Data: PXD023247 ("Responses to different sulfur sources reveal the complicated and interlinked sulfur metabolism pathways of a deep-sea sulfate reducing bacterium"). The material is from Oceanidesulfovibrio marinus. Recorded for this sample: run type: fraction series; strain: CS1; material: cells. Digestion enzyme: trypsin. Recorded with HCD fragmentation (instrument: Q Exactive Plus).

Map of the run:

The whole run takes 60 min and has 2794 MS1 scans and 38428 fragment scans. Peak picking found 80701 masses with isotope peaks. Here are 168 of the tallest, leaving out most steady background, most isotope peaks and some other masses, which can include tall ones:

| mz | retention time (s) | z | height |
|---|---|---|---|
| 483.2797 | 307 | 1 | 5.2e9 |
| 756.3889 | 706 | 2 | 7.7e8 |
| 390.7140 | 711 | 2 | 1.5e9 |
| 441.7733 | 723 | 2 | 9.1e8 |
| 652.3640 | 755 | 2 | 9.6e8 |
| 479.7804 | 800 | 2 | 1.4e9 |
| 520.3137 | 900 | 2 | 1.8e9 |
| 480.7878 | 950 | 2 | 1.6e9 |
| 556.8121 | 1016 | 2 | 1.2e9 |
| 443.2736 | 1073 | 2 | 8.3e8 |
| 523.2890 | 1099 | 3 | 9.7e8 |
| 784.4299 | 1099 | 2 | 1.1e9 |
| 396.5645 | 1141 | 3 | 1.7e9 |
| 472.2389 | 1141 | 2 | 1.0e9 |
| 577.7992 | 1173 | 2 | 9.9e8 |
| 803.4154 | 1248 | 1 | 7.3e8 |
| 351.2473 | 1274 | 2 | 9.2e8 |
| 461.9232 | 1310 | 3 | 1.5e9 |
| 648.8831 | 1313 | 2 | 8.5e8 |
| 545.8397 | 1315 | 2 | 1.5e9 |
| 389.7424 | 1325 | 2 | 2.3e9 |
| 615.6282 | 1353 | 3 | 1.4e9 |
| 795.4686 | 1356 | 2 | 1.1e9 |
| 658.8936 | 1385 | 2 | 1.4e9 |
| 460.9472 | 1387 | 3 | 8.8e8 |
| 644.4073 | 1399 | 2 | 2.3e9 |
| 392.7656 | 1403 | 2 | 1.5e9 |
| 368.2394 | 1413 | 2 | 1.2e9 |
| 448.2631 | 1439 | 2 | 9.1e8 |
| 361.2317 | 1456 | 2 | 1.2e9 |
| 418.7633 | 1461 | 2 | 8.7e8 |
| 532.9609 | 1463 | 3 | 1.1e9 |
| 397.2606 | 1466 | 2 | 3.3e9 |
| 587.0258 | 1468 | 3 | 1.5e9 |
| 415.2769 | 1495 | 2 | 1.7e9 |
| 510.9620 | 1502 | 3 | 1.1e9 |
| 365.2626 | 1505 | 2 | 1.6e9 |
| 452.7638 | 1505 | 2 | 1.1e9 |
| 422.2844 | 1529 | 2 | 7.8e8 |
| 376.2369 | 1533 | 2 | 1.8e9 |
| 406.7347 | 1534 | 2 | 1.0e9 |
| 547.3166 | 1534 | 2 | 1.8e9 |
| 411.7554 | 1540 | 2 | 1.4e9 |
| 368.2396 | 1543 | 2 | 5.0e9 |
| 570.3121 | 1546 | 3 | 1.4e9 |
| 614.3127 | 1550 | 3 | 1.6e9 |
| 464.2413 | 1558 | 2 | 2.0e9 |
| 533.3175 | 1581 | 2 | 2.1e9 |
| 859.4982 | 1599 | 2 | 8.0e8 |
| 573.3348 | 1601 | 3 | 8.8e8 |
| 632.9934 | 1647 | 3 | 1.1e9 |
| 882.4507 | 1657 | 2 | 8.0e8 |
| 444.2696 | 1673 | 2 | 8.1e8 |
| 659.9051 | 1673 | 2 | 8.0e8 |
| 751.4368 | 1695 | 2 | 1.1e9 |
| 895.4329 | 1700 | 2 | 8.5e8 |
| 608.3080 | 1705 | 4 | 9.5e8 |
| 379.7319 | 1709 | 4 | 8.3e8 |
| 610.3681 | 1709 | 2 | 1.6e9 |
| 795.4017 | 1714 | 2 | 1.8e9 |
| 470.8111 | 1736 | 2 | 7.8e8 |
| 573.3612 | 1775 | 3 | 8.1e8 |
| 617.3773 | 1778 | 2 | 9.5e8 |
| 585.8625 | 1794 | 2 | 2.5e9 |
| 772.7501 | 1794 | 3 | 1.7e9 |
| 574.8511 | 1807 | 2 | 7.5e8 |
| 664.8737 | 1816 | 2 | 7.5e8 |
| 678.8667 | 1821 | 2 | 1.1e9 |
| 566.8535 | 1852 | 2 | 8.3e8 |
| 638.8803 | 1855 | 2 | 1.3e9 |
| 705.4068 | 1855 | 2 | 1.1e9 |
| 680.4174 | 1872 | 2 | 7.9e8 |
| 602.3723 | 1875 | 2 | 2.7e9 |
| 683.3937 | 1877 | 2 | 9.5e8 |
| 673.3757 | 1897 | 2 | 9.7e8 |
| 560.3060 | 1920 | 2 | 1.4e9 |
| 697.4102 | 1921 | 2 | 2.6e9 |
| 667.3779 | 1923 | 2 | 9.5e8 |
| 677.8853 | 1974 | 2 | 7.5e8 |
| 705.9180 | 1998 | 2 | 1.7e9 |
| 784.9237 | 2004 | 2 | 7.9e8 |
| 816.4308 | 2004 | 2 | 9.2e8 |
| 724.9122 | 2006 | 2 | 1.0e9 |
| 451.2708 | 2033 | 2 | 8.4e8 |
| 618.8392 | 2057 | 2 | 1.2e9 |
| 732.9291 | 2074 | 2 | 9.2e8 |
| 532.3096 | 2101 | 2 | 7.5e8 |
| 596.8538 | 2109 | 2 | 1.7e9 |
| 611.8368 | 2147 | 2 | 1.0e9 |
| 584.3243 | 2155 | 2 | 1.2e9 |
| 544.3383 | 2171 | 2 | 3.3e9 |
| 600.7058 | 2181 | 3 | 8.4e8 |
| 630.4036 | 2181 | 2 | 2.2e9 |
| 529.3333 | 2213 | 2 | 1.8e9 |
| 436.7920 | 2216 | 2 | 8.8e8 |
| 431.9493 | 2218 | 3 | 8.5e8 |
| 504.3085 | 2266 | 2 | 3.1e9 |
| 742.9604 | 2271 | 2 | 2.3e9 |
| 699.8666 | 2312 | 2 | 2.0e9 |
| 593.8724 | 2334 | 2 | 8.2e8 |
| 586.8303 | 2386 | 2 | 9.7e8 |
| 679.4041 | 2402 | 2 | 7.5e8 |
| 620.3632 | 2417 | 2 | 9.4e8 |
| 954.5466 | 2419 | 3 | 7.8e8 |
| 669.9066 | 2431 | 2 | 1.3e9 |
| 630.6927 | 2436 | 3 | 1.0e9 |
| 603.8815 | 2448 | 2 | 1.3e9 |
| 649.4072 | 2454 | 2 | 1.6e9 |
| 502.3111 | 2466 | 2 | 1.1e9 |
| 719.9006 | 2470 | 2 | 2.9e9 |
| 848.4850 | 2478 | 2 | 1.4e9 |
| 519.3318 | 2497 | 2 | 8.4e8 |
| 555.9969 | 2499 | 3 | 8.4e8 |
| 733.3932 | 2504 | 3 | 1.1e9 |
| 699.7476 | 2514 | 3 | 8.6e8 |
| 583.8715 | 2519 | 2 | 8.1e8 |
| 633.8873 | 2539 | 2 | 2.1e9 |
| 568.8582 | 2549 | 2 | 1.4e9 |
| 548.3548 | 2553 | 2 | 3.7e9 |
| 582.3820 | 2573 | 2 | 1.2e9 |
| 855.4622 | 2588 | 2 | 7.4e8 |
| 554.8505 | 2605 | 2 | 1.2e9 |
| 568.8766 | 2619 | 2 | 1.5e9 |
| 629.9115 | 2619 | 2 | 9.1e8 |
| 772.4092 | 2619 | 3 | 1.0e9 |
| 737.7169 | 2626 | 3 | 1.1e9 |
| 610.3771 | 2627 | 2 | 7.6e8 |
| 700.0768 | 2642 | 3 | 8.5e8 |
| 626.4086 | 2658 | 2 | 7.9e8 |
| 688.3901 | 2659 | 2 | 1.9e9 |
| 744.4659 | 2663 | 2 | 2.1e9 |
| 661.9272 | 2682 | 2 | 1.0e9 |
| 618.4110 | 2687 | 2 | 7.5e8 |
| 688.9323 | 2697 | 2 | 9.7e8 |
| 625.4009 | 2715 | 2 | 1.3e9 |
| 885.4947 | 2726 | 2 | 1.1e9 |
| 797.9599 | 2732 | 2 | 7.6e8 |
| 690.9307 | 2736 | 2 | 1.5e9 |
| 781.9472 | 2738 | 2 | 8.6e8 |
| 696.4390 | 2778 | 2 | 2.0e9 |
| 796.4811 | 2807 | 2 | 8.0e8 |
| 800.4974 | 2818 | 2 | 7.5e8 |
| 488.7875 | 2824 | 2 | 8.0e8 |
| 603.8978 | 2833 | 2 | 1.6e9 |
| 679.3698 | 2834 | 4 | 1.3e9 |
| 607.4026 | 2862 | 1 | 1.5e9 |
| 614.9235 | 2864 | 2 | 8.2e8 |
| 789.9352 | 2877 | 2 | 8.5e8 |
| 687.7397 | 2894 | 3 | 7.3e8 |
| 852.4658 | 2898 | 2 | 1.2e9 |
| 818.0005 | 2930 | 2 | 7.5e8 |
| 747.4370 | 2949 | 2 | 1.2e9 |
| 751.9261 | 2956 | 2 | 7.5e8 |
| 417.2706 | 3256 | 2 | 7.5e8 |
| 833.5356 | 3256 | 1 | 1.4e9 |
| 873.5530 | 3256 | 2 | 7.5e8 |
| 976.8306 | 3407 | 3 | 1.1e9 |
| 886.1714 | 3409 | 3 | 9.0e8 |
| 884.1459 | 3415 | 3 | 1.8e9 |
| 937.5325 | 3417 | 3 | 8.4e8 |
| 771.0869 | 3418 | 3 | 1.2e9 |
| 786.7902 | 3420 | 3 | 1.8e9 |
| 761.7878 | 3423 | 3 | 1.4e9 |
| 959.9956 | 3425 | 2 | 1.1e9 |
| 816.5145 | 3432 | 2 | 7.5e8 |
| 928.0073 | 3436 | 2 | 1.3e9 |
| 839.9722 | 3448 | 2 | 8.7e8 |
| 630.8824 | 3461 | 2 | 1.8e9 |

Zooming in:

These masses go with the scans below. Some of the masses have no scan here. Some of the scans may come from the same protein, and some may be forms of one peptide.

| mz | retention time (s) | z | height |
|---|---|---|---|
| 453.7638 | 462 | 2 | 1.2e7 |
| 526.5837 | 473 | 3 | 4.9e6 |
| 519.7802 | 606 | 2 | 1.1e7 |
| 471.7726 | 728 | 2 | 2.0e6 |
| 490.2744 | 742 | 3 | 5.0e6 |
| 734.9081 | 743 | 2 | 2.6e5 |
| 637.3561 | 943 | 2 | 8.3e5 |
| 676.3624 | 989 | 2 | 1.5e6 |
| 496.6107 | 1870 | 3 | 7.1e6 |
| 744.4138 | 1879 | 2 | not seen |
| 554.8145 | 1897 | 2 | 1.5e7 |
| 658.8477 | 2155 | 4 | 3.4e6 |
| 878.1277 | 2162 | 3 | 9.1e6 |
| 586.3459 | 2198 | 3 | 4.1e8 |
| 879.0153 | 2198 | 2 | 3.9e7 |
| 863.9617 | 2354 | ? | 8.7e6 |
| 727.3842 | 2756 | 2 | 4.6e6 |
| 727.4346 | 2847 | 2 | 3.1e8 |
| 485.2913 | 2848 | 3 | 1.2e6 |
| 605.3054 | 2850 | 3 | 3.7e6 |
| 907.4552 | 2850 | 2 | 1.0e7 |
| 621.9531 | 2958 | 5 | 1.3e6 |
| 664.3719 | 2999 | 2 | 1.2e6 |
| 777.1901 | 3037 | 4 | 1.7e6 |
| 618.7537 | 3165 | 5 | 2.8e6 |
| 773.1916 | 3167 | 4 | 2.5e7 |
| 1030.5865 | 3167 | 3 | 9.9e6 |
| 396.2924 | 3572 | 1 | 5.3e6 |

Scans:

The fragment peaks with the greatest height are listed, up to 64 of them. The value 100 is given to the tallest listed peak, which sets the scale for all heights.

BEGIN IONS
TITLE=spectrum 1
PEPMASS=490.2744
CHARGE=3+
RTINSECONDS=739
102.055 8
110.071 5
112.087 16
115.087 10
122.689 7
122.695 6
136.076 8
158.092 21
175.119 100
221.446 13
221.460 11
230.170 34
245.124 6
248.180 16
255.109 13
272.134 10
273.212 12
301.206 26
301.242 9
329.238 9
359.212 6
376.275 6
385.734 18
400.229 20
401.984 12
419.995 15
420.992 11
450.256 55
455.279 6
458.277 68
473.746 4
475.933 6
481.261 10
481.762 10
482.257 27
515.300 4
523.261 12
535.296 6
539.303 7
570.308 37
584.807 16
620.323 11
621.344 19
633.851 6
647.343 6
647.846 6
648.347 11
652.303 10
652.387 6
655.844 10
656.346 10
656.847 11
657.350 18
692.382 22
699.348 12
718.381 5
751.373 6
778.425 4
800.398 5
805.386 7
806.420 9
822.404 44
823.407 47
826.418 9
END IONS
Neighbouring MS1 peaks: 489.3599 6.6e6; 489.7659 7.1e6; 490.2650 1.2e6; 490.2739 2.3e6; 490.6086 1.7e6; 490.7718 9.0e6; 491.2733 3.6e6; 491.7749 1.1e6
What it could be: {"[TMT6plex]-APGDETIRPQR": "99%"}
What each peak is:
| m/z | ion |
|---|---|
| 175.119 | y(1) |
| 400.229 | y(3) |
| 385.734 | y(6)^2 |
| 450.256 | y(7)^2 |
| 584.807 | y(10)^2 |
| 301.206 | b(1) |
| 455.279 | b(3) |
| 570.308 | b(4) |
| 699.348 | b(5) |
| 800.398 | b(6) |
| 535.296 | b(8)^2 |
| 647.846 | b(10)^2 |
| 158.092 | y(1)-NH3 |
| 539.303 | y(4)-NH3 |
| 652.387 | y(5)-NH3 |
| 273.212 | a(1) |
| 102.055 | imm. E |
| 112.087 | imm. R-NH3 |
| 230.170 | whole tag |

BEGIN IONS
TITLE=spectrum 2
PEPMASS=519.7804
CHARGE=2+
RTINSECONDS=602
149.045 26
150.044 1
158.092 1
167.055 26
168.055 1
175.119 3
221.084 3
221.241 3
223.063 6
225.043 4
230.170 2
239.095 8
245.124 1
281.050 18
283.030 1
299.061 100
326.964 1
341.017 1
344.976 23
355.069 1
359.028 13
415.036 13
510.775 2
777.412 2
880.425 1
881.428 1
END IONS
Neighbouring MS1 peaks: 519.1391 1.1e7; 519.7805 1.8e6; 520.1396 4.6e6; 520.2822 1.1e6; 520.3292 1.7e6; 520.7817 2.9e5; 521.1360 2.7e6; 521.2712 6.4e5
What it could be: {"[TMT6plex]-QNSFASR": "90%"}
What each peak is:
| m/z | ion |
|---|---|
| 175.119 | y(1) |
| 777.412 | b(5) |
| 158.092 | y(1)-NH3 |
| 245.124 | y(2)-NH3 |
| 510.775 | p-H2O^2 |
| 230.170 | whole tag |

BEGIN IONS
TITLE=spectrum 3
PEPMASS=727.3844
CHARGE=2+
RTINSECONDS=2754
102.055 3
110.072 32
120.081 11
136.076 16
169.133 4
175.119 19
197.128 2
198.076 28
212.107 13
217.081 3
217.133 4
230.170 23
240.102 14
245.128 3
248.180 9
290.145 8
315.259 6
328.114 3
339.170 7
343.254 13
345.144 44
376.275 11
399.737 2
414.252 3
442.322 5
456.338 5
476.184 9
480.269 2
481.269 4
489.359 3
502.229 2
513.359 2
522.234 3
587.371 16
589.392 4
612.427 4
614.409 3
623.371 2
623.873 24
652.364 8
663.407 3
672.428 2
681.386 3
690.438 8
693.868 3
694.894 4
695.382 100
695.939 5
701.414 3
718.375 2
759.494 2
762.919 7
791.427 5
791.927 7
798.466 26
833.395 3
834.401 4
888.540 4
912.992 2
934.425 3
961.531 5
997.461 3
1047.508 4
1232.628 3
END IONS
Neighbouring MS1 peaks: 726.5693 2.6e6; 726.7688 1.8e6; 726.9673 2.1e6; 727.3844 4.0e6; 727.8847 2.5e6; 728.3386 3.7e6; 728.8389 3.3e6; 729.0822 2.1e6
What it could be: {"[TMT6plex]-ILGVFEM[Oxidation]EDR": "90%"}
What each peak is:
| m/z | ion |
|---|---|
| 175.119 | y(1) |
| 290.145 | y(2) |
| 343.254 | b(1) |
| 456.338 | b(2) |
| 513.359 | b(3) |
| 612.427 | b(4) |
| 759.494 | b(5) |
| 888.540 | b(6) |
| 934.425 | y(8)-CH4SO |
| 1047.508 | y(9)-CH4SO |
| 315.259 | a(1) |
| 695.382 | p-CH4SO^2 |
| 718.375 | p-H2O^2 |
| 102.055 | imm. E |
| 120.081 | imm. F |
| 230.170 | whole tag |

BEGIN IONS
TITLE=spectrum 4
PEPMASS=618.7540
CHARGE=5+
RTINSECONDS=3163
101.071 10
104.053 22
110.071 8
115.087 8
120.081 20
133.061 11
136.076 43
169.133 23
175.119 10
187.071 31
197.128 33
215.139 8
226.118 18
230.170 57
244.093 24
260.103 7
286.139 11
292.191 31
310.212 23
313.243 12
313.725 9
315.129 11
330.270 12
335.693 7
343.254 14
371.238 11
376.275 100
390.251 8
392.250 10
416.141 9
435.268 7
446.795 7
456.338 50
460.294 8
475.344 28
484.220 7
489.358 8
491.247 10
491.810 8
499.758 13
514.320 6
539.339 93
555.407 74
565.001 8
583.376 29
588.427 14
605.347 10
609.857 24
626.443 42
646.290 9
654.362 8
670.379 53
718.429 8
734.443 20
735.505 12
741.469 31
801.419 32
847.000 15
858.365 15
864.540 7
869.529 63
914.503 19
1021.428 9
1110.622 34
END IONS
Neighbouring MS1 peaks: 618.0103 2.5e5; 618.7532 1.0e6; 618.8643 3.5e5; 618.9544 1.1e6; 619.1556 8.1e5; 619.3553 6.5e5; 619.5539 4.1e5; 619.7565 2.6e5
What it could be: {"[TMT6plex]-LIVADQIADDNPQK[TMT6plex]PVLMMYK[TMT6plex]": "99%"}
What each peak is:
| m/z | ion |
|---|---|
| 376.275 | y(1) |
| 539.339 | y(2) |
| 670.379 | y(3) |
| 335.693 | y(3)^2 |
| 801.419 | y(4) |
| 914.503 | y(5) |
| 1110.622 | y(7) |
| 734.443 | y(8)^2 |
| 847.000 | y(10)^2 |
| 565.001 | y(10)^3 |
| 343.254 | b(1) |
| 456.338 | b(2) |
| 555.407 | b(3) |
| 626.443 | b(4) |
| 741.469 | b(5) |
| 869.529 | b(6) |
| 169.133 | internal PV-CO |
| 187.071 | internal AD |
| 197.128 | internal PV |
| 226.118 | internal PQ |
| 244.093 | internal DQ |
| 286.139 | internal VAD |
| 310.212 | internal PVL |
| 315.129 | internal ADQ |
| 416.141 | internal ADDN |
| 583.376 | internal PQK[TMT6plex] |
| 101.071 | imm. Q |
| 104.053 | imm. M |
| 136.076 | imm. Y |
| 230.170 | whole tag |

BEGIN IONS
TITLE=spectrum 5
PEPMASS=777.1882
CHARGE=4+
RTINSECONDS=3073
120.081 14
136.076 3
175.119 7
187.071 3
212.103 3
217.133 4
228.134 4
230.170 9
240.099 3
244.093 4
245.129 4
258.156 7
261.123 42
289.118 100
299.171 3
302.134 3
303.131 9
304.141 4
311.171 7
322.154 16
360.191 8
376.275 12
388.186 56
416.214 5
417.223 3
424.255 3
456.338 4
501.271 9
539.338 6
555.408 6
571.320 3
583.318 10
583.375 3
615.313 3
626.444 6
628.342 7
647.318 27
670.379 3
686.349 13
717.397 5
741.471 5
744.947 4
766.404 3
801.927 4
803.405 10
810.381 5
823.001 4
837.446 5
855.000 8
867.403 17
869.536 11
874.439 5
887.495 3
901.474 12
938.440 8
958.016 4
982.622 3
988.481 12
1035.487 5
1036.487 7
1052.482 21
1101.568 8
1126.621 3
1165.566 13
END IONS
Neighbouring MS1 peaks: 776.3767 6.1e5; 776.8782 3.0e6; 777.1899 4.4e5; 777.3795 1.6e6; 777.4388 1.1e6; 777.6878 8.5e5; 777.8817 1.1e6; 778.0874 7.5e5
Against scan 4, this peptide measures about 15.99 Da heavier. The peaks in common include that scan's b(2), b(3), b(4), b(5), b(6), y(1), y(2) and y(3). Moved by the same mass, divided by the ion's charge: scan 4's y(7) to 1126.621, y(10)^2 to 855.000.
What it could be: {"[TMT6plex]-LIVADQIADDNPQK[TMT6plex]PVLM[Oxidation]MYK[TMT6plex]": "85%", "anything else": "15%"}
What each peak is:
| m/z | ion |
|---|---|
| 376.275 | y(1) |
| 539.338 | y(2) |
| 670.379 | y(3) |
| 1126.621 | y(7) |
| 855.000 | y(10)^2 |
| 456.338 | b(2) |
| 555.408 | b(3) |
| 626.444 | b(4) |
| 741.471 | b(5) |
| 869.536 | b(6) |
| 982.622 | b(7) |
| 823.001 | y(10)-CH4SO^2 |
| 136.076 | imm. Y |
| 230.170 | whole tag |

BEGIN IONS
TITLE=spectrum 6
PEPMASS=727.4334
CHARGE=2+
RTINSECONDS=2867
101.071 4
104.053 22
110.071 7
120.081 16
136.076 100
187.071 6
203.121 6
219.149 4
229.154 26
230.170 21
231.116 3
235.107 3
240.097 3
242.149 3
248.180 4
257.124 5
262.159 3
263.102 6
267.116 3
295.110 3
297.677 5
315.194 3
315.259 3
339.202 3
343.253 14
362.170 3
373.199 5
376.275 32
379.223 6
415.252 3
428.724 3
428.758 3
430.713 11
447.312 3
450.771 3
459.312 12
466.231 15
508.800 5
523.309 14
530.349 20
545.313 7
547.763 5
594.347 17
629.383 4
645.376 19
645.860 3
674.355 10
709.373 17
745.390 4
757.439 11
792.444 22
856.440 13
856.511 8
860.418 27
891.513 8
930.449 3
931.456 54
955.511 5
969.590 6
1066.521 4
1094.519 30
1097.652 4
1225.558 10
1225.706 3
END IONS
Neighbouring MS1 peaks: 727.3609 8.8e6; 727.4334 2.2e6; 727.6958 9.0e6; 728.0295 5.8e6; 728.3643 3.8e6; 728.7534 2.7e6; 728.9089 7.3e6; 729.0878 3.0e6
What it could be: {"[TMT6plex]-ASLQQVIQQPL": "85%", "anything else": "15%"}
What each peak is:
| m/z | ion |
|---|---|
| 229.154 | y(2) |
| 629.383 | b(4) |
| 757.439 | b(5) |
| 856.511 | b(6) |
| 969.590 | b(7) |
| 1097.652 | b(8) |
| 1225.706 | b(9) |
| 339.202 | y(3)-H2O |
| 101.071 | imm. Q |
| 230.170 | whole tag |

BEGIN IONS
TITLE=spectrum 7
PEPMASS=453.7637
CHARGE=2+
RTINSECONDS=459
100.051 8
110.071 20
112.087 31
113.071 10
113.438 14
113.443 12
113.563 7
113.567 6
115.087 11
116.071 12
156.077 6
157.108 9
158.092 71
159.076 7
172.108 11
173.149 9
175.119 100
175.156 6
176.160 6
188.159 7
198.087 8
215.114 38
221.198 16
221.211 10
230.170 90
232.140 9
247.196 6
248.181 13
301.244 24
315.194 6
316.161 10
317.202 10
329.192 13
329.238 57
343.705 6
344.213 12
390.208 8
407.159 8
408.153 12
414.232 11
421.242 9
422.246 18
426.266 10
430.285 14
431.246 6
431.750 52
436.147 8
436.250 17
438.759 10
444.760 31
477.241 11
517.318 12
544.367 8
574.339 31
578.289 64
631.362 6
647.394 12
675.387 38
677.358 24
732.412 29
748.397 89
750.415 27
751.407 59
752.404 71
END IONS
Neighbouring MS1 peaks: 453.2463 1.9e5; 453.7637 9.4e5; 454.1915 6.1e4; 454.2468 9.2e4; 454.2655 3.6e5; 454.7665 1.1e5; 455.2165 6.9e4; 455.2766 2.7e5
What it could be: {"[TMT6plex]-VTSGTGR": "99%"}
What each peak is:
| m/z | ion |
|---|---|
| 175.119 | y(1) |
| 232.140 | y(2) |
| 390.208 | y(4) |
| 477.241 | y(5) |
| 578.289 | y(6) |
| 329.238 | b(1) |
| 430.285 | b(2) |
| 517.318 | b(3) |
| 574.339 | b(4) |
| 675.387 | b(5) |
| 732.412 | b(6) |
| 157.108 | y(1)-H2O |
| 158.092 | y(1)-NH3 |
| 215.114 | y(2)-NH3 |
| 316.161 | y(3)-NH3 |
| 301.244 | a(1) |
| 647.394 | a(5) |
| 444.760 | p-H2O^2 |
| 112.087 | imm. R-NH3 |
| 230.170 | whole tag |

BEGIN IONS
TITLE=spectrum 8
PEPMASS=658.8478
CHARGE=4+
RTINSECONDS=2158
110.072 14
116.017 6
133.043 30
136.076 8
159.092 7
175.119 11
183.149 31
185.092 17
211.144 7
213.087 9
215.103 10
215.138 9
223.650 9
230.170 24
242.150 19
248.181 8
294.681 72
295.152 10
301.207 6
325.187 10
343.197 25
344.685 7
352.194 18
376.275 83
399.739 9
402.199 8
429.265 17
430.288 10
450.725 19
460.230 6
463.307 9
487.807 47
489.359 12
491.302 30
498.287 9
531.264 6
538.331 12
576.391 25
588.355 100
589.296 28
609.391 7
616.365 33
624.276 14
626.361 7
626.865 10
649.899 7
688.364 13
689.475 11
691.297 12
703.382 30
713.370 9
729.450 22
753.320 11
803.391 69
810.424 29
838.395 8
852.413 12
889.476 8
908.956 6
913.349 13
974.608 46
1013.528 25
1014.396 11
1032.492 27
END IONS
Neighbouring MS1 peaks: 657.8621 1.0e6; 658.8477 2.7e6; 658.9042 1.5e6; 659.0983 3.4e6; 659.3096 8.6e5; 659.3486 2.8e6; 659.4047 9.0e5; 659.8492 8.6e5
What it could be: {"[TMT6plex]-AQC[Carbamidomethyl]VDPIPPHQAC[Carbamidomethyl]LIDPDK[TMT6plex]": "99%"}
What each peak is:
| m/z | ion |
|---|---|
| 376.275 | y(1) |
| 491.302 | y(2) |
| 588.355 | y(3) |
| 294.681 | y(3)^2 |
| 703.382 | y(4) |
| 352.194 | y(4)^2 |
| 713.370 | y(10)^2 |
| 810.424 | y(12)^2 |
| 301.207 | b(1) |
| 429.265 | b(2) |
| 589.296 | b(3) |
| 688.364 | b(4) |
| 803.391 | b(5) |
| 1013.528 | b(7) |
| 852.413 | b(13)^2 |
| 908.956 | b(14)^2 |
| 183.149 | internal PI-CO |
| 185.092 | internal DP-CO |
| 211.144 | internal PI |
| 213.087 | internal DP |
| 215.103 | internal VD |
| 460.230 | internal PPHQ |
| 531.264 | internal PPHQA |
| 691.297 | internal PPHQAC[Carbamidomethyl] |
| 110.072 | imm. H |
| 133.043 | imm. C(cam) |
| 230.170 | whole tag |

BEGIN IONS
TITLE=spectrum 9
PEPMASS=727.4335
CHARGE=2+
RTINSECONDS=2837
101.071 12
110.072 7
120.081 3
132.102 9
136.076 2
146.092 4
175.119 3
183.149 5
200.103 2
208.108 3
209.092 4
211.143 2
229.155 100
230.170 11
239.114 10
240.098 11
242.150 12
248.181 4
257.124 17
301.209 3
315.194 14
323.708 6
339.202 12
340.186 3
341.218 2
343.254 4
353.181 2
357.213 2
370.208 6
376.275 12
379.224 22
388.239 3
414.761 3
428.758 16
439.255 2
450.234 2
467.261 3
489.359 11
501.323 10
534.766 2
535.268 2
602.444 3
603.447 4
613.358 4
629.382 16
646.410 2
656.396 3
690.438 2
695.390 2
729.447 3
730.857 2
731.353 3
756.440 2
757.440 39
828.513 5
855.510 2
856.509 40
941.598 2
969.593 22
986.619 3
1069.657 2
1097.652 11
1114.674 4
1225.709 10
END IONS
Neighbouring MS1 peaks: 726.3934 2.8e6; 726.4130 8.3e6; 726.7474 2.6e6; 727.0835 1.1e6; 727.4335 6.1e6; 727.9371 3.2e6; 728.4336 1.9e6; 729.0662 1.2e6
Same precursor as scan 6. The peaks in common include scan 6's b(4), b(5), b(6), b(7), b(8), b(9) and y(2).
What it could be: {"[TMT6plex]-ASLQQVIQQPL": "99%"}
What each peak is:
| m/z | ion |
|---|---|
| 132.102 | y(1) |
| 229.155 | y(2) |
| 357.213 | y(3) |
| 301.209 | b(1) |
| 388.239 | b(2) |
| 501.323 | b(3) |
| 629.382 | b(4) |
| 757.440 | b(5) |
| 856.509 | b(6) |
| 969.593 | b(7) |
| 1097.652 | b(8) |
| 1225.709 | b(9) |
| 211.143 | y(2)-H2O |
| 339.202 | y(3)-H2O |
| 340.186 | y(3)-NH3 |
| 467.261 | y(4)-H2O |
| 729.447 | a(5) |
| 828.513 | a(6) |
| 941.598 | a(7) |
| 1069.657 | a(8) |
| 242.150 | internal LQ |
| 257.124 | internal QQ |
| 341.218 | internal QVI |
| 370.208 | internal LQQ |
| 101.071 | imm. Q |
| 230.170 | whole tag |

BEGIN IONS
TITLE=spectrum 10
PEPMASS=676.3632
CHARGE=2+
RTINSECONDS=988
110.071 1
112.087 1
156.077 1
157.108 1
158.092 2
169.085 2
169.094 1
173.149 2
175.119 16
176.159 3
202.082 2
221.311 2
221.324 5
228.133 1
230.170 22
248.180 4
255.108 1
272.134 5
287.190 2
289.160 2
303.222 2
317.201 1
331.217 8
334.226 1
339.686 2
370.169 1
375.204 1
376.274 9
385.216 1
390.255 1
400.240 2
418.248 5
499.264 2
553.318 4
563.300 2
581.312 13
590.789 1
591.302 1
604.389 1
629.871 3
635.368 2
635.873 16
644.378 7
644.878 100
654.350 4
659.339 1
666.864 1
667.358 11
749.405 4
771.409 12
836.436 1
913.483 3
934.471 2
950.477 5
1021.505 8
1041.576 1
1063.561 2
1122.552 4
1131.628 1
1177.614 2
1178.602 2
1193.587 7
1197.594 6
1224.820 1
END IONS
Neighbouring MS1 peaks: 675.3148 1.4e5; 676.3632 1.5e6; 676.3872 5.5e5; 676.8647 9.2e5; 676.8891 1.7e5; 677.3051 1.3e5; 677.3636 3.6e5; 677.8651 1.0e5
What it could be: {"[TMT6plex]-TSYPASNLNR": "99%"}
What each peak is:
| m/z | ion |
|---|---|
| 175.119 | y(1) |
| 289.160 | y(2) |
| 771.409 | y(7) |
| 934.471 | y(8) |
| 1021.505 | y(9) |
| 331.217 | b(1) |
| 418.248 | b(2) |
| 581.312 | b(3) |
| 749.405 | b(5) |
| 836.436 | b(6) |
| 950.477 | b(7) |
| 1063.561 | b(8) |
| 1177.614 | b(9) |
| 157.108 | y(1)-H2O |
| 158.092 | y(1)-NH3 |
| 272.134 | y(2)-NH3 |
| 385.216 | y(3)-NH3 |
| 499.264 | y(4)-NH3 |
| 400.240 | b(2)-H2O |
| 563.300 | b(3)-H2O |
| 303.222 | a(1) |
| 390.255 | a(2) |
| 553.318 | a(3) |
| 667.358 | p-H2O^2 |
| 370.169 | internal PASN |
| 112.087 | imm. R-NH3 |
| 230.170 | whole tag |

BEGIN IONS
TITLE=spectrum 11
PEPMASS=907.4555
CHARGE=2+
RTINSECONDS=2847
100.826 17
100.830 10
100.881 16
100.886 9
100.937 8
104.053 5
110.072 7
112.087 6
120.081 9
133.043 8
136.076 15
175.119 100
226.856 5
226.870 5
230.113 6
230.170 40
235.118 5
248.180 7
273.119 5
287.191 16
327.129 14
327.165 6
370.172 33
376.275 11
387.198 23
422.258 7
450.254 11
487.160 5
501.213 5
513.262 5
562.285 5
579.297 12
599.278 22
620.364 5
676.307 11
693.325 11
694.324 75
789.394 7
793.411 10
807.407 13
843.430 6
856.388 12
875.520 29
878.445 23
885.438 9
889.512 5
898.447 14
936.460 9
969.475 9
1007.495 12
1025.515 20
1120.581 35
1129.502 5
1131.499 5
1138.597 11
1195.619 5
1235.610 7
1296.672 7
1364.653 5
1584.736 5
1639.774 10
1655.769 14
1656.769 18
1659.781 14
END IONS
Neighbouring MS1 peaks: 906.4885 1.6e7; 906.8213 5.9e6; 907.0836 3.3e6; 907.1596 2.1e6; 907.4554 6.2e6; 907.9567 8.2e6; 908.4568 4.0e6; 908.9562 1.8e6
What it could be: {"[TMT6plex]-GYEDIAFLGTMPDR": "99%"}
What each peak is:
| m/z | ion |
|---|---|
| 175.119 | y(1) |
| 387.198 | y(3) |
| 676.307 | y(6) |
| 789.394 | y(7) |
| 936.460 | y(8) |
| 1007.495 | y(9) |
| 1120.581 | y(10) |
| 1235.610 | y(11) |
| 1364.653 | y(12) |
| 287.191 | b(1) |
| 450.254 | b(2) |
| 579.297 | b(3) |
| 694.324 | b(4) |
| 807.407 | b(5) |
| 878.445 | b(6) |
| 1025.515 | b(7) |
| 1138.597 | b(8) |
| 1195.619 | b(9) |
| 1296.672 | b(10) |
| 1639.774 | b(13) |
| 273.119 | y(2)-NH3 |
| 370.172 | y(3)-NH3 |
| 501.213 | y(4)-NH3 |
| 422.258 | a(2) |
| 898.447 | p-H2O^2 |
| 104.053 | imm. M |
| 112.087 | imm. R-NH3 |
| 120.081 | imm. F |
| 136.076 | imm. Y |
| 230.170 | whole tag |

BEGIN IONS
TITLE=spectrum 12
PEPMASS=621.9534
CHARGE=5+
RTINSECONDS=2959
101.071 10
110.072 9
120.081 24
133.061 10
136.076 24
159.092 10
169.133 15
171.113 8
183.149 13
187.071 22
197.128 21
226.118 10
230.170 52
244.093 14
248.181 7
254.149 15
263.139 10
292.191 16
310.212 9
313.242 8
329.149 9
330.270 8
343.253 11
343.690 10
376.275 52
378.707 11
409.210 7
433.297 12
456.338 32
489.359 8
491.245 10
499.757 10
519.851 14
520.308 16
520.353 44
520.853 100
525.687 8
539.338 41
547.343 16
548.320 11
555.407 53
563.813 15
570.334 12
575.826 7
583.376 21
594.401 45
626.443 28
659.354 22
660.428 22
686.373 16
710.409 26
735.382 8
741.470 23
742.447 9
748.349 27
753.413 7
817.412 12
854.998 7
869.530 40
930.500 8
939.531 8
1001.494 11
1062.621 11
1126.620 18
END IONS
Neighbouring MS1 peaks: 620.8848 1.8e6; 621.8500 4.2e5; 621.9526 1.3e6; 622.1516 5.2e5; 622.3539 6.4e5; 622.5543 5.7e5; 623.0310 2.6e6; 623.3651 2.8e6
The same neutral mass as scan 5, at another charge, but 2 min earlier. A modification may sit on another residue here, which would move the fragments between the two sites. Recurring here: that scan's b(3), b(4), b(5), b(6), y(1), y(2), y(7) and y(10)^2.
What it could be: {"[TMT6plex]-LIVADQIADDNPQK[TMT6plex]PVLMM[Oxidation]YK[TMT6plex]": "98%"}
What each peak is:
| m/z | ion |
|---|---|
| 376.275 | y(1) |
| 539.338 | y(2) |
| 686.373 | y(3) |
| 343.690 | y(3)^2 |
| 817.412 | y(4) |
| 409.210 | y(4)^2 |
| 930.500 | y(5) |
| 1126.620 | y(7) |
| 563.813 | y(7)^2 |
| 742.447 | y(8)^2 |
| 854.998 | y(10)^2 |
| 570.334 | y(10)^3 |
| 343.253 | b(1) |
| 456.338 | b(2) |
| 555.407 | b(3) |
| 626.443 | b(4) |
| 741.470 | b(5) |
| 869.530 | b(6) |
| 753.413 | y(4)-CH4SO |
| 1062.621 | y(7)-CH4SO |
| 310.212 | internal PVL |
| 583.376 | internal PQK[TMT6plex] |
| 101.071 | imm. Q |
| 136.076 | imm. Y |
| 230.170 | whole tag |

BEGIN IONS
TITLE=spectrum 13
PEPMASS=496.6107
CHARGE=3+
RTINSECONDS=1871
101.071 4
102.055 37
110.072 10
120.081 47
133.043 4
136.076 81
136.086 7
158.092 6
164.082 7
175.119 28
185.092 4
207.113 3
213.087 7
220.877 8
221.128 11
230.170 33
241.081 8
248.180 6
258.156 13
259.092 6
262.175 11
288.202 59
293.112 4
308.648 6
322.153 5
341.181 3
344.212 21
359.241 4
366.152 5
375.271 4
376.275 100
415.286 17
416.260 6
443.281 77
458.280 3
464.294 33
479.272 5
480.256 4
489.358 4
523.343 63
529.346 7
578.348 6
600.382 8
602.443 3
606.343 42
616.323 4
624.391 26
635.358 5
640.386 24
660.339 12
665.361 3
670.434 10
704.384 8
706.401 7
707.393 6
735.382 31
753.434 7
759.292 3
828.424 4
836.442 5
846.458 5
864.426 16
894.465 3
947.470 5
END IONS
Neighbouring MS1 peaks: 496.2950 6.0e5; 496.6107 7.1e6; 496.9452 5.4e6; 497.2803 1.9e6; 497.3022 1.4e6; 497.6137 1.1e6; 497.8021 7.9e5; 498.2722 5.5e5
What it could be: {"[TMT6plex]-NVYEETFK[TMT6plex]": "99%"}
What each peak is:
| m/z | ion |
|---|---|
| 376.275 | y(1) |
| 523.343 | y(2) |
| 262.175 | y(2)^2 |
| 624.391 | y(3) |
| 753.434 | y(4) |
| 344.212 | b(1) |
| 443.281 | b(2) |
| 606.343 | b(3) |
| 735.382 | b(4) |
| 864.426 | b(5) |
| 947.470 | b(6)-H2O |
| 415.286 | a(2) |
| 578.348 | a(3) |
| 707.393 | a(4) |
| 241.081 | internal EE-H2O |
| 259.092 | internal EE |
| 293.112 | internal YE |
| 102.055 | imm. E |
| 120.081 | imm. F |
| 136.076 | imm. Y |
| 230.170 | whole tag |
Probable co-eluting peptide: [TMT6plex]-LDSDTQALIQR, 3+, precursor 496.95. Ions: y(1) 175.119, y(3) 416.260, b(2) 458.280, y(4) 529.346, y(5) 600.382, b(4) 660.339

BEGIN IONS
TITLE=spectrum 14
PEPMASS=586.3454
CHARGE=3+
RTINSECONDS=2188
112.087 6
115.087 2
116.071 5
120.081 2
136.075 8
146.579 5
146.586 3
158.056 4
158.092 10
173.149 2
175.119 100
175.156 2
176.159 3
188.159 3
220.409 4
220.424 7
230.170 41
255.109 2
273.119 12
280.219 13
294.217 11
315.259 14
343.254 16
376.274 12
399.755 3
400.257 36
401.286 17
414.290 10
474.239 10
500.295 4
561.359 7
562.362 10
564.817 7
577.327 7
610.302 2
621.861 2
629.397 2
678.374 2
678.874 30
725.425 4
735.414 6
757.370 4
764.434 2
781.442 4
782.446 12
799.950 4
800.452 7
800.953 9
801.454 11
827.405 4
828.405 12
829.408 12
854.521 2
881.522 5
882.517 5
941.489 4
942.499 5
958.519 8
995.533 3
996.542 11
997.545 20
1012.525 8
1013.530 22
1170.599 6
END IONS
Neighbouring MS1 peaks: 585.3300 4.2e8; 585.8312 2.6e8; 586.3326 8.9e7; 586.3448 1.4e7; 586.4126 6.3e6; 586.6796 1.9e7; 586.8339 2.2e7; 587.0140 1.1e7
What it could be: {"[TMT6plex]-K[TMT6plex]PDAEELDLLR": "99%"}
What each peak is:
| m/z | ion |
|---|---|
| 175.119 | y(1) |
| 401.286 | y(3) |
| 629.397 | y(5) |
| 958.519 | y(8) |
| 1170.599 | y(10) |
| 294.217 | b(1)^2 |
| 400.257 | b(3)^2 |
| 500.295 | b(5)^2 |
| 564.817 | b(6)^2 |
| 678.874 | b(8)^2 |
| 735.414 | b(9)^2 |
| 158.092 | y(1)-NH3 |
| 941.489 | y(8)-NH3 |
| 112.087 | imm. R-NH3 |
| 230.170 | whole tag |
Probable co-eluting peptide: [TMT6plex]-IAFYGVDR, 2+, precursor 585.33. Ions: b(2) 414.290, b(3) 561.359, b(5) 781.442, y(7) 827.405, b(7) 995.533

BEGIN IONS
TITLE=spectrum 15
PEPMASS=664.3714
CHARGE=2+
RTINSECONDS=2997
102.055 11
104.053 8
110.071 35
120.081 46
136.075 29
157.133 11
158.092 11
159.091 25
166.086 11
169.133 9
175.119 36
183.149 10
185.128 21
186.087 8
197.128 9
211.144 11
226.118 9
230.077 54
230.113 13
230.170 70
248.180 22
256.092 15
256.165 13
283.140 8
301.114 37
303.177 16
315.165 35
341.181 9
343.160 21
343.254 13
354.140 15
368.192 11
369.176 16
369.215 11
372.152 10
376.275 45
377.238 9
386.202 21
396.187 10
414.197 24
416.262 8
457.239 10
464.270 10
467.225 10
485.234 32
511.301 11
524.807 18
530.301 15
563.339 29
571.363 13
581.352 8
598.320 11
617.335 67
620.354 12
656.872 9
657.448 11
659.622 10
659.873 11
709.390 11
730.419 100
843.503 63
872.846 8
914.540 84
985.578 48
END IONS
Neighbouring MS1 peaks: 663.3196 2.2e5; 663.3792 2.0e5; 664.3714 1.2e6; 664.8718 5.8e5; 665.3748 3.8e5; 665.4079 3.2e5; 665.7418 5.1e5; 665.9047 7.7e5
What it could be: {"GGDLAAILSNLGAR": "99%"}
What each peak is:
| m/z | ion |
|---|---|
| 175.119 | y(1) |
| 303.177 | y(3) |
| 416.262 | y(4) |
| 530.301 | y(5) |
| 617.335 | y(6) |
| 730.419 | y(7) |
| 843.503 | y(8) |
| 914.540 | y(9) |
| 985.578 | y(10) |
| 230.077 | b(3) |
| 343.160 | b(4) |
| 414.197 | b(5) |
| 485.234 | b(6) |
| 598.320 | b(7) |
| 158.092 | y(1)-NH3 |
| 396.187 | b(5)-H2O |
| 467.225 | b(6)-H2O |
| 315.165 | a(4) |
| 386.202 | a(5) |
| 457.239 | a(6) |
| 157.133 | internal LA-CO |
| 185.128 | internal LA |
| 256.165 | internal LAA |

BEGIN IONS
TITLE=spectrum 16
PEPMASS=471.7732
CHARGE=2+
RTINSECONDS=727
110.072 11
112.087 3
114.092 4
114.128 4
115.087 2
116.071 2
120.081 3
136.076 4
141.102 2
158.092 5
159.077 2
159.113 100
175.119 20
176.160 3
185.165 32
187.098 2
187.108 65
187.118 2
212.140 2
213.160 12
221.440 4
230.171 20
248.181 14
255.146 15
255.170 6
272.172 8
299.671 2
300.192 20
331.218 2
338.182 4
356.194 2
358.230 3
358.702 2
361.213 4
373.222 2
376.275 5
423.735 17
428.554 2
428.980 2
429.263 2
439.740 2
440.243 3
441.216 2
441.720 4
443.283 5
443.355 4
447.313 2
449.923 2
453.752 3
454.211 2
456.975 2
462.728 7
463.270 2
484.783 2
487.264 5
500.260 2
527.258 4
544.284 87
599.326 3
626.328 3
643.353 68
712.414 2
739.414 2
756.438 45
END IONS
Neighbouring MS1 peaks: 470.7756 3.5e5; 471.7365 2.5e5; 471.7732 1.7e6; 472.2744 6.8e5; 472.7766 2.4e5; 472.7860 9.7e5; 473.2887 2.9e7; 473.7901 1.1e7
What it could be: {"SVIVGNTPR": "99%"}
What each peak is:
| m/z | ion |
|---|---|
| 175.119 | y(1) |
| 272.172 | y(2) |
| 373.222 | y(3) |
| 487.264 | y(4) |
| 544.284 | y(5) |
| 643.353 | y(6) |
| 756.438 | y(7) |
| 187.108 | b(2) |
| 300.192 | b(3) |
| 158.092 | y(1)-NH3 |
| 255.146 | y(2)-NH3 |
| 356.194 | y(3)-NH3 |
| 527.258 | y(5)-NH3 |
| 626.328 | y(6)-NH3 |
| 739.414 | y(7)-NH3 |
| 159.113 | a(2) |
| 185.165 | internal VI-CO |
| 213.160 | internal VI |
| 112.087 | imm. R-NH3 |

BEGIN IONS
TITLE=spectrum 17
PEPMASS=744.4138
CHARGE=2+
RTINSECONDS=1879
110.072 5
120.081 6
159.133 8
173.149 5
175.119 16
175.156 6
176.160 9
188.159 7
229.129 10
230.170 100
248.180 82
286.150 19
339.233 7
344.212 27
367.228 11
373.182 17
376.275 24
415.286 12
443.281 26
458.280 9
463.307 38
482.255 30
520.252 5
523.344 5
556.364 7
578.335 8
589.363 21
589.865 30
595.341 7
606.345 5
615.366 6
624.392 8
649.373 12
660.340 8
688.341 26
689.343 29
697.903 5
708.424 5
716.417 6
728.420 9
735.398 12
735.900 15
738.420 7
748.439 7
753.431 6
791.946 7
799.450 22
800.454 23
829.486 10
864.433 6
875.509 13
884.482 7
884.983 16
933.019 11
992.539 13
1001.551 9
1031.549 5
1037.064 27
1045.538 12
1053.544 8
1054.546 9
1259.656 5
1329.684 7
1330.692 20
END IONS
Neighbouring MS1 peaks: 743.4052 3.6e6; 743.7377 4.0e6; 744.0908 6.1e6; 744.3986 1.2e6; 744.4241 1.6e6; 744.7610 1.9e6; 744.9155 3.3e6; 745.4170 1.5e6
Same neutral mass as scan 13, at another charge and at about the same time. The peaks in common include that scan's b(1), b(2), b(3), b(5), y(1), y(2), y(3) and y(4).
What it could be: {"[TMT6plex]-NVYEETFK[TMT6plex]": "99%"}
What each peak is:
| m/z | ion |
|---|---|
| 376.275 | y(1) |
| 523.344 | y(2) |
| 624.392 | y(3) |
| 753.431 | y(4) |
| 1045.538 | y(6) |
| 344.212 | b(1) |
| 443.281 | b(2) |
| 606.345 | b(3) |
| 864.433 | b(5) |
| 415.286 | a(2) |
| 735.900 | p-NH3^2 |
| 120.081 | imm. F |
| 230.170 | whole tag |

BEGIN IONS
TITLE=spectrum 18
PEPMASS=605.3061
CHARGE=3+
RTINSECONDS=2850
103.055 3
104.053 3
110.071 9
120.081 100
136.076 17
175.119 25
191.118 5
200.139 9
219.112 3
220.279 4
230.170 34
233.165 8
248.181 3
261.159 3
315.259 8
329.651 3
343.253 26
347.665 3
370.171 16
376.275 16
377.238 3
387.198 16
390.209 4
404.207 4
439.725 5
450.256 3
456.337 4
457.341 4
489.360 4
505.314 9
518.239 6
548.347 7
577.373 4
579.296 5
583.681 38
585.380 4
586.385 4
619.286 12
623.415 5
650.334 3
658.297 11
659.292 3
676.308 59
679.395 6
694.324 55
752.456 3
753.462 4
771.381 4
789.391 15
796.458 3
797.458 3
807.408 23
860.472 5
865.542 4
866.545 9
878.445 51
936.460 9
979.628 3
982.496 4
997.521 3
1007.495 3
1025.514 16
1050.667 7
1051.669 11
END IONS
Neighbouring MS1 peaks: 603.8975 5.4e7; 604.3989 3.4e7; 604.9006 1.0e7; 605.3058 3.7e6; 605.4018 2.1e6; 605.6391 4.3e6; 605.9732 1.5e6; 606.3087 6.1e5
Same neutral mass as scan 11, at another charge and at about the same time. Recurring here: scan 11's b(6), b(7), y(1), y(3), y(6), y(7), y(8) and y(9).
What it could be: {"[TMT6plex]-GYEDIAFLGTMPDR": "99%"}
What each peak is:
| m/z | ion |
|---|---|
| 175.119 | y(1) |
| 387.198 | y(3) |
| 518.239 | y(4) |
| 619.286 | y(5) |
| 676.308 | y(6) |
| 789.391 | y(7) |
| 936.460 | y(8) |
| 1007.495 | y(9) |
| 450.256 | b(2) |
| 579.296 | b(3) |
| 694.324 | b(4) |
| 807.408 | b(5) |
| 878.445 | b(6) |
| 1025.514 | b(7) |
| 370.171 | y(3)-NH3 |
| 658.297 | y(6)-H2O |
| 329.651 | y(6)-H2O^2 |
| 771.381 | y(7)-H2O |
| 997.521 | a(7) |
| 191.118 | internal AF-CO |
| 219.112 | internal AF |
| 233.165 | internal FL-CO |
| 261.159 | internal FL |
| 104.053 | imm. M |
| 120.081 | imm. F |
| 136.076 | imm. Y |
| 230.170 | whole tag |

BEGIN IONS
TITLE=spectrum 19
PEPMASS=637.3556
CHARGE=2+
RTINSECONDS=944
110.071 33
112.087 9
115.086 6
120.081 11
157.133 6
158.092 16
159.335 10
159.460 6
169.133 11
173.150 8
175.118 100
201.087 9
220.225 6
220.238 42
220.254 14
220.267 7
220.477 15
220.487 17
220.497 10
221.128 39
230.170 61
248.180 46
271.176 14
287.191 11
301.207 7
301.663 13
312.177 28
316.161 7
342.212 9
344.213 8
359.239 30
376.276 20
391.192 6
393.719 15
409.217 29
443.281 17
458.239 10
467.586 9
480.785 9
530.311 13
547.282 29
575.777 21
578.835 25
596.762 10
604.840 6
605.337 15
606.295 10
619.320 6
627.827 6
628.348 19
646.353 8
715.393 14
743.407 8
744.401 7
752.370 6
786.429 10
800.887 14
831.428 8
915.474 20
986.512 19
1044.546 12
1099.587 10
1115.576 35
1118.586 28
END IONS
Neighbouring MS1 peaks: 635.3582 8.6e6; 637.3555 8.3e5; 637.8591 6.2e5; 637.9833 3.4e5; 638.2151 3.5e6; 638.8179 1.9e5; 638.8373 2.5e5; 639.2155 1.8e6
What it could be: {"[TMT6plex]-GGVSGQAEALR": "99%"}
What each peak is:
| m/z | ion |
|---|---|
| 175.118 | y(1) |
| 359.239 | y(3) |
| 744.401 | y(7) |
| 831.428 | y(8) |
| 287.191 | b(1) |
| 344.213 | b(2) |
| 443.281 | b(3) |
| 530.311 | b(4) |
| 715.393 | b(6) |
| 786.429 | b(7) |
| 915.474 | b(8) |
| 986.512 | b(9) |
| 1099.587 | b(10) |
| 158.092 | y(1)-NH3 |
| 271.176 | y(2)-NH3 |
| 342.212 | y(3)-NH3 |
| 628.348 | p-H2O^2 |
| 112.087 | imm. R-NH3 |
| 230.170 | whole tag |

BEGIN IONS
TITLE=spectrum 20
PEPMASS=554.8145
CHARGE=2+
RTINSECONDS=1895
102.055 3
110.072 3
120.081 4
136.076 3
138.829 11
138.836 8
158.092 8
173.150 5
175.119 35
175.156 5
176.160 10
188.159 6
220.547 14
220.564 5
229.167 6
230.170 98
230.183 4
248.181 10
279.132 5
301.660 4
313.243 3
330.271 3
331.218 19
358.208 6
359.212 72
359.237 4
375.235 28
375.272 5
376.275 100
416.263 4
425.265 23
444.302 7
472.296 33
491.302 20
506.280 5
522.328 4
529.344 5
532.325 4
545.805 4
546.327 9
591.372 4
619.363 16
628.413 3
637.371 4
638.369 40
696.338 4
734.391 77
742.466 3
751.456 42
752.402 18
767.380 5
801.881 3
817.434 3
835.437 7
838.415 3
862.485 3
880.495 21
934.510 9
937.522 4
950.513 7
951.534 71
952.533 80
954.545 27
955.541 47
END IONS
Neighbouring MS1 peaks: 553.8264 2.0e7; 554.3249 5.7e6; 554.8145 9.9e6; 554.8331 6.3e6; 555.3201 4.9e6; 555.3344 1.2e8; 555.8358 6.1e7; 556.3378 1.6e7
What it could be: {"[TMT6plex]-EFLDTVR": "98%"}
What each peak is:
| m/z | ion |
|---|---|
| 175.119 | y(1) |
| 375.235 | y(3) |
| 359.212 | b(1) |
| 506.280 | b(2) |
| 619.363 | b(3) |
| 734.391 | b(4) |
| 835.437 | b(5) |
| 934.510 | b(6) |
| 158.092 | y(1)-NH3 |
| 358.208 | y(3)-NH3 |
| 817.434 | b(5)-H2O |
| 331.218 | a(1) |
| 591.372 | a(3) |
| 545.805 | p-H2O^2 |
| 102.055 | imm. E |
| 120.081 | imm. F |
| 230.170 | whole tag |

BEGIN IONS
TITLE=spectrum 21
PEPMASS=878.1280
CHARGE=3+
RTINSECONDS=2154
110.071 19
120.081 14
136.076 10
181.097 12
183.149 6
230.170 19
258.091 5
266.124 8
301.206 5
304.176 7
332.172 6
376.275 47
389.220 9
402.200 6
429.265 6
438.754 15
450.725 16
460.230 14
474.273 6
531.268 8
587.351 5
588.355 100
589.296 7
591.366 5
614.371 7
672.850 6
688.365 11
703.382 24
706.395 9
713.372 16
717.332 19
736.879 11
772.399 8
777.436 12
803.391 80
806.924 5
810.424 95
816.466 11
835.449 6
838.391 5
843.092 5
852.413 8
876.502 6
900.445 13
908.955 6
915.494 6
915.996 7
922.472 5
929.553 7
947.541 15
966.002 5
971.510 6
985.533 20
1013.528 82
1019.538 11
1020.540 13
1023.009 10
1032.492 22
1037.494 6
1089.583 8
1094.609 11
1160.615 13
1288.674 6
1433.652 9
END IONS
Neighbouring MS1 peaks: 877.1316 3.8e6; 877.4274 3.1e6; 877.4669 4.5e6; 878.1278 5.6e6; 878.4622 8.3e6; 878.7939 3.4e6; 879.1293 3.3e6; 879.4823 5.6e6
The same neutral mass as scan 8, in a different charge state and at about the same time. Recurring here: that scan's b(7), b(13)^2, b(14)^2, y(1), y(3), y(4), y(10)^2 and y(12)^2.
What it could be: {"[TMT6plex]-AQC[Carbamidomethyl]VDPIPPHQAC[Carbamidomethyl]LIDPDK[TMT6plex]": "99%"}
What each peak is:
| m/z | ion |
|---|---|
| 376.275 | y(1) |
| 588.355 | y(3) |
| 703.382 | y(4) |
| 816.466 | y(5) |
| 929.553 | y(6) |
| 1089.583 | y(7) |
| 1160.615 | y(8) |
| 1288.674 | y(9) |
| 713.372 | y(10)^2 |
| 810.424 | y(12)^2 |
| 915.494 | y(14)^2 |
| 301.206 | b(1) |
| 429.265 | b(2) |
| 589.296 | b(3) |
| 688.365 | b(4) |
| 803.391 | b(5) |
| 900.445 | b(6) |
| 1013.528 | b(7) |
| 672.850 | b(10)^2 |
| 736.879 | b(11)^2 |
| 772.399 | b(12)^2 |
| 852.413 | b(13)^2 |
| 908.955 | b(14)^2 |
| 1023.009 | b(16)^2 |
| 474.273 | y(2)-NH3 |
| 985.533 | a(7) |
| 266.124 | internal HQ |
| 332.172 | internal PPH |
| 460.230 | internal PPHQ |
| 531.268 | internal PPHQA |
| 110.071 | imm. H |
| 230.170 | whole tag |
| 915.996 | y(14)^2 isotope |

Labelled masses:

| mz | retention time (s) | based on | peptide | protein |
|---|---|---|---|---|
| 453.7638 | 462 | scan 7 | [TMT6plex]-VTSGTGR | rpsI |
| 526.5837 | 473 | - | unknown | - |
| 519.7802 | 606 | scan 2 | [TMT6plex]-QNSFASR | cas7e |
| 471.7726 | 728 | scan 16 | SVIVGNTPR | cas7e |
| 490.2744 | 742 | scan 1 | [TMT6plex]-APGDETIRPQR | ruvB |
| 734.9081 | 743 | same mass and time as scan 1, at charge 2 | [TMT6plex]-APGDETIRPQR | ruvB |
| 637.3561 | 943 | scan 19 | [TMT6plex]-GGVSGQAEALR | rpsI |
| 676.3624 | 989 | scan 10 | [TMT6plex]-TSYPASNLNR | cas7e |
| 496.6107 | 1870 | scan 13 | [TMT6plex]-NVYEETFK[TMT6plex] | ABC transporter substrate-binding protein (A0ABX6NF42) |
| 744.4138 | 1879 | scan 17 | [TMT6plex]-NVYEETFK[TMT6plex] | ABC transporter substrate-binding protein (A0ABX6NF42) |
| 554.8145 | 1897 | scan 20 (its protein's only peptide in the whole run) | [TMT6plex]-EFLDTVR | Uncharacterized protein (A0A6P1ZLA3) (rests on one peptide) |
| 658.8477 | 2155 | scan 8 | [TMT6plex]-AQC[Carbamidomethyl]VDPIPPHQAC[Carbamidomethyl]LIDPDK[TMT6plex] | ParB/Sulfiredoxin domain-containing protein (A0ABX6NI30) |
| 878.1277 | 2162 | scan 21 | [TMT6plex]-AQC[Carbamidomethyl]VDPIPPHQAC[Carbamidomethyl]LIDPDK[TMT6plex] | ParB/Sulfiredoxin domain-containing protein (A0ABX6NI30) |
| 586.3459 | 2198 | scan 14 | [TMT6plex]-K[TMT6plex]PDAEELDLLR | cas7e |
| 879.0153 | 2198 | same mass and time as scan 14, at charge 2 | [TMT6plex]-K[TMT6plex]PDAEELDLLR | cas7e |
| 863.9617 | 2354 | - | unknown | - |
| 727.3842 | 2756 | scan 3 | [TMT6plex]-ILGVFEM[Oxidation]EDR | ParB/Sulfiredoxin domain-containing protein (A0ABX6NI30) |
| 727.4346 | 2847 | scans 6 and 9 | [TMT6plex]-ASLQQVIQQPL | rpsI |
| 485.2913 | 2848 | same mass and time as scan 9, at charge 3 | [TMT6plex]-ASLQQVIQQPL | rpsI |
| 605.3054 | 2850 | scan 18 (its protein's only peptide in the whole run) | [TMT6plex]-GYEDIAFLGTMPDR | LacI family DNA-binding transcriptional regulator (A0ABX6NDW7) (rests on one peptide) |
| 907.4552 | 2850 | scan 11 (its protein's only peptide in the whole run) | [TMT6plex]-GYEDIAFLGTMPDR | LacI family DNA-binding transcriptional regulator (A0ABX6NDW7) (rests on one peptide) |
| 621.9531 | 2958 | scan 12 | [TMT6plex]-LIVADQIADDNPQK[TMT6plex]PVLMM[Oxidation]YK[TMT6plex] | ABC transporter substrate-binding protein (A0ABX6NF42) |
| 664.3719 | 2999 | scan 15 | GGDLAAILSNLGAR | ruvB |
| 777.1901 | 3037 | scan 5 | [TMT6plex]-LIVADQIADDNPQK[TMT6plex]PVLM[Oxidation]MYK[TMT6plex] | ABC transporter substrate-binding protein (A0ABX6NF42) |
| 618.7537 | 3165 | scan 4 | [TMT6plex]-LIVADQIADDNPQK[TMT6plex]PVLMMYK[TMT6plex] | ABC transporter substrate-binding protein (A0ABX6NF42) |
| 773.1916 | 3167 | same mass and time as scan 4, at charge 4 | [TMT6plex]-LIVADQIADDNPQK[TMT6plex]PVLMMYK[TMT6plex] | ABC transporter substrate-binding protein (A0ABX6NF42) |
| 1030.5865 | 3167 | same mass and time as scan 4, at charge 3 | [TMT6plex]-LIVADQIADDNPQK[TMT6plex]PVLMMYK[TMT6plex] | ABC transporter substrate-binding protein (A0ABX6NF42) |
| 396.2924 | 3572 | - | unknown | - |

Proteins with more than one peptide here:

- Scans 1 and 15: 2 peptides of Holliday junction branch migration complex subunit RuvB (ruvB, A0A6P1ZI36). These scans cover residues 5-15 and 82-95 of its 319 residues.
- Scans 2, 10, 14 and 16: 4 peptides of Type I-E CRISPR-associated protein Cas7/Cse4/CasC (cas7e, A0ABX6ND85). These scans cover residues 11-20, 28-36, 181-191 and 304-310 of its 390 residues.
- Scans 3, 8 and 21: 2 peptides of ParB/Sulfiredoxin domain-containing protein (E8L03_15305, A0ABX6NI30). These scans cover residues 3-21 and 200-209 of its 375 residues.
- Scans 4, 5, 12, 13 and 17: 2 peptides of ABC transporter substrate-binding protein (E8L03_09810, A0ABX6NF42). These scans cover residues 278-306 of its 385 residues.
- Scans 6, 7, 9 and 19: 3 peptides of Small ribosomal subunit protein uS9 (rpsI, A0A6P1ZQ56). These scans cover residues 21-27, 42-52 and 70-80 of its 130 residues.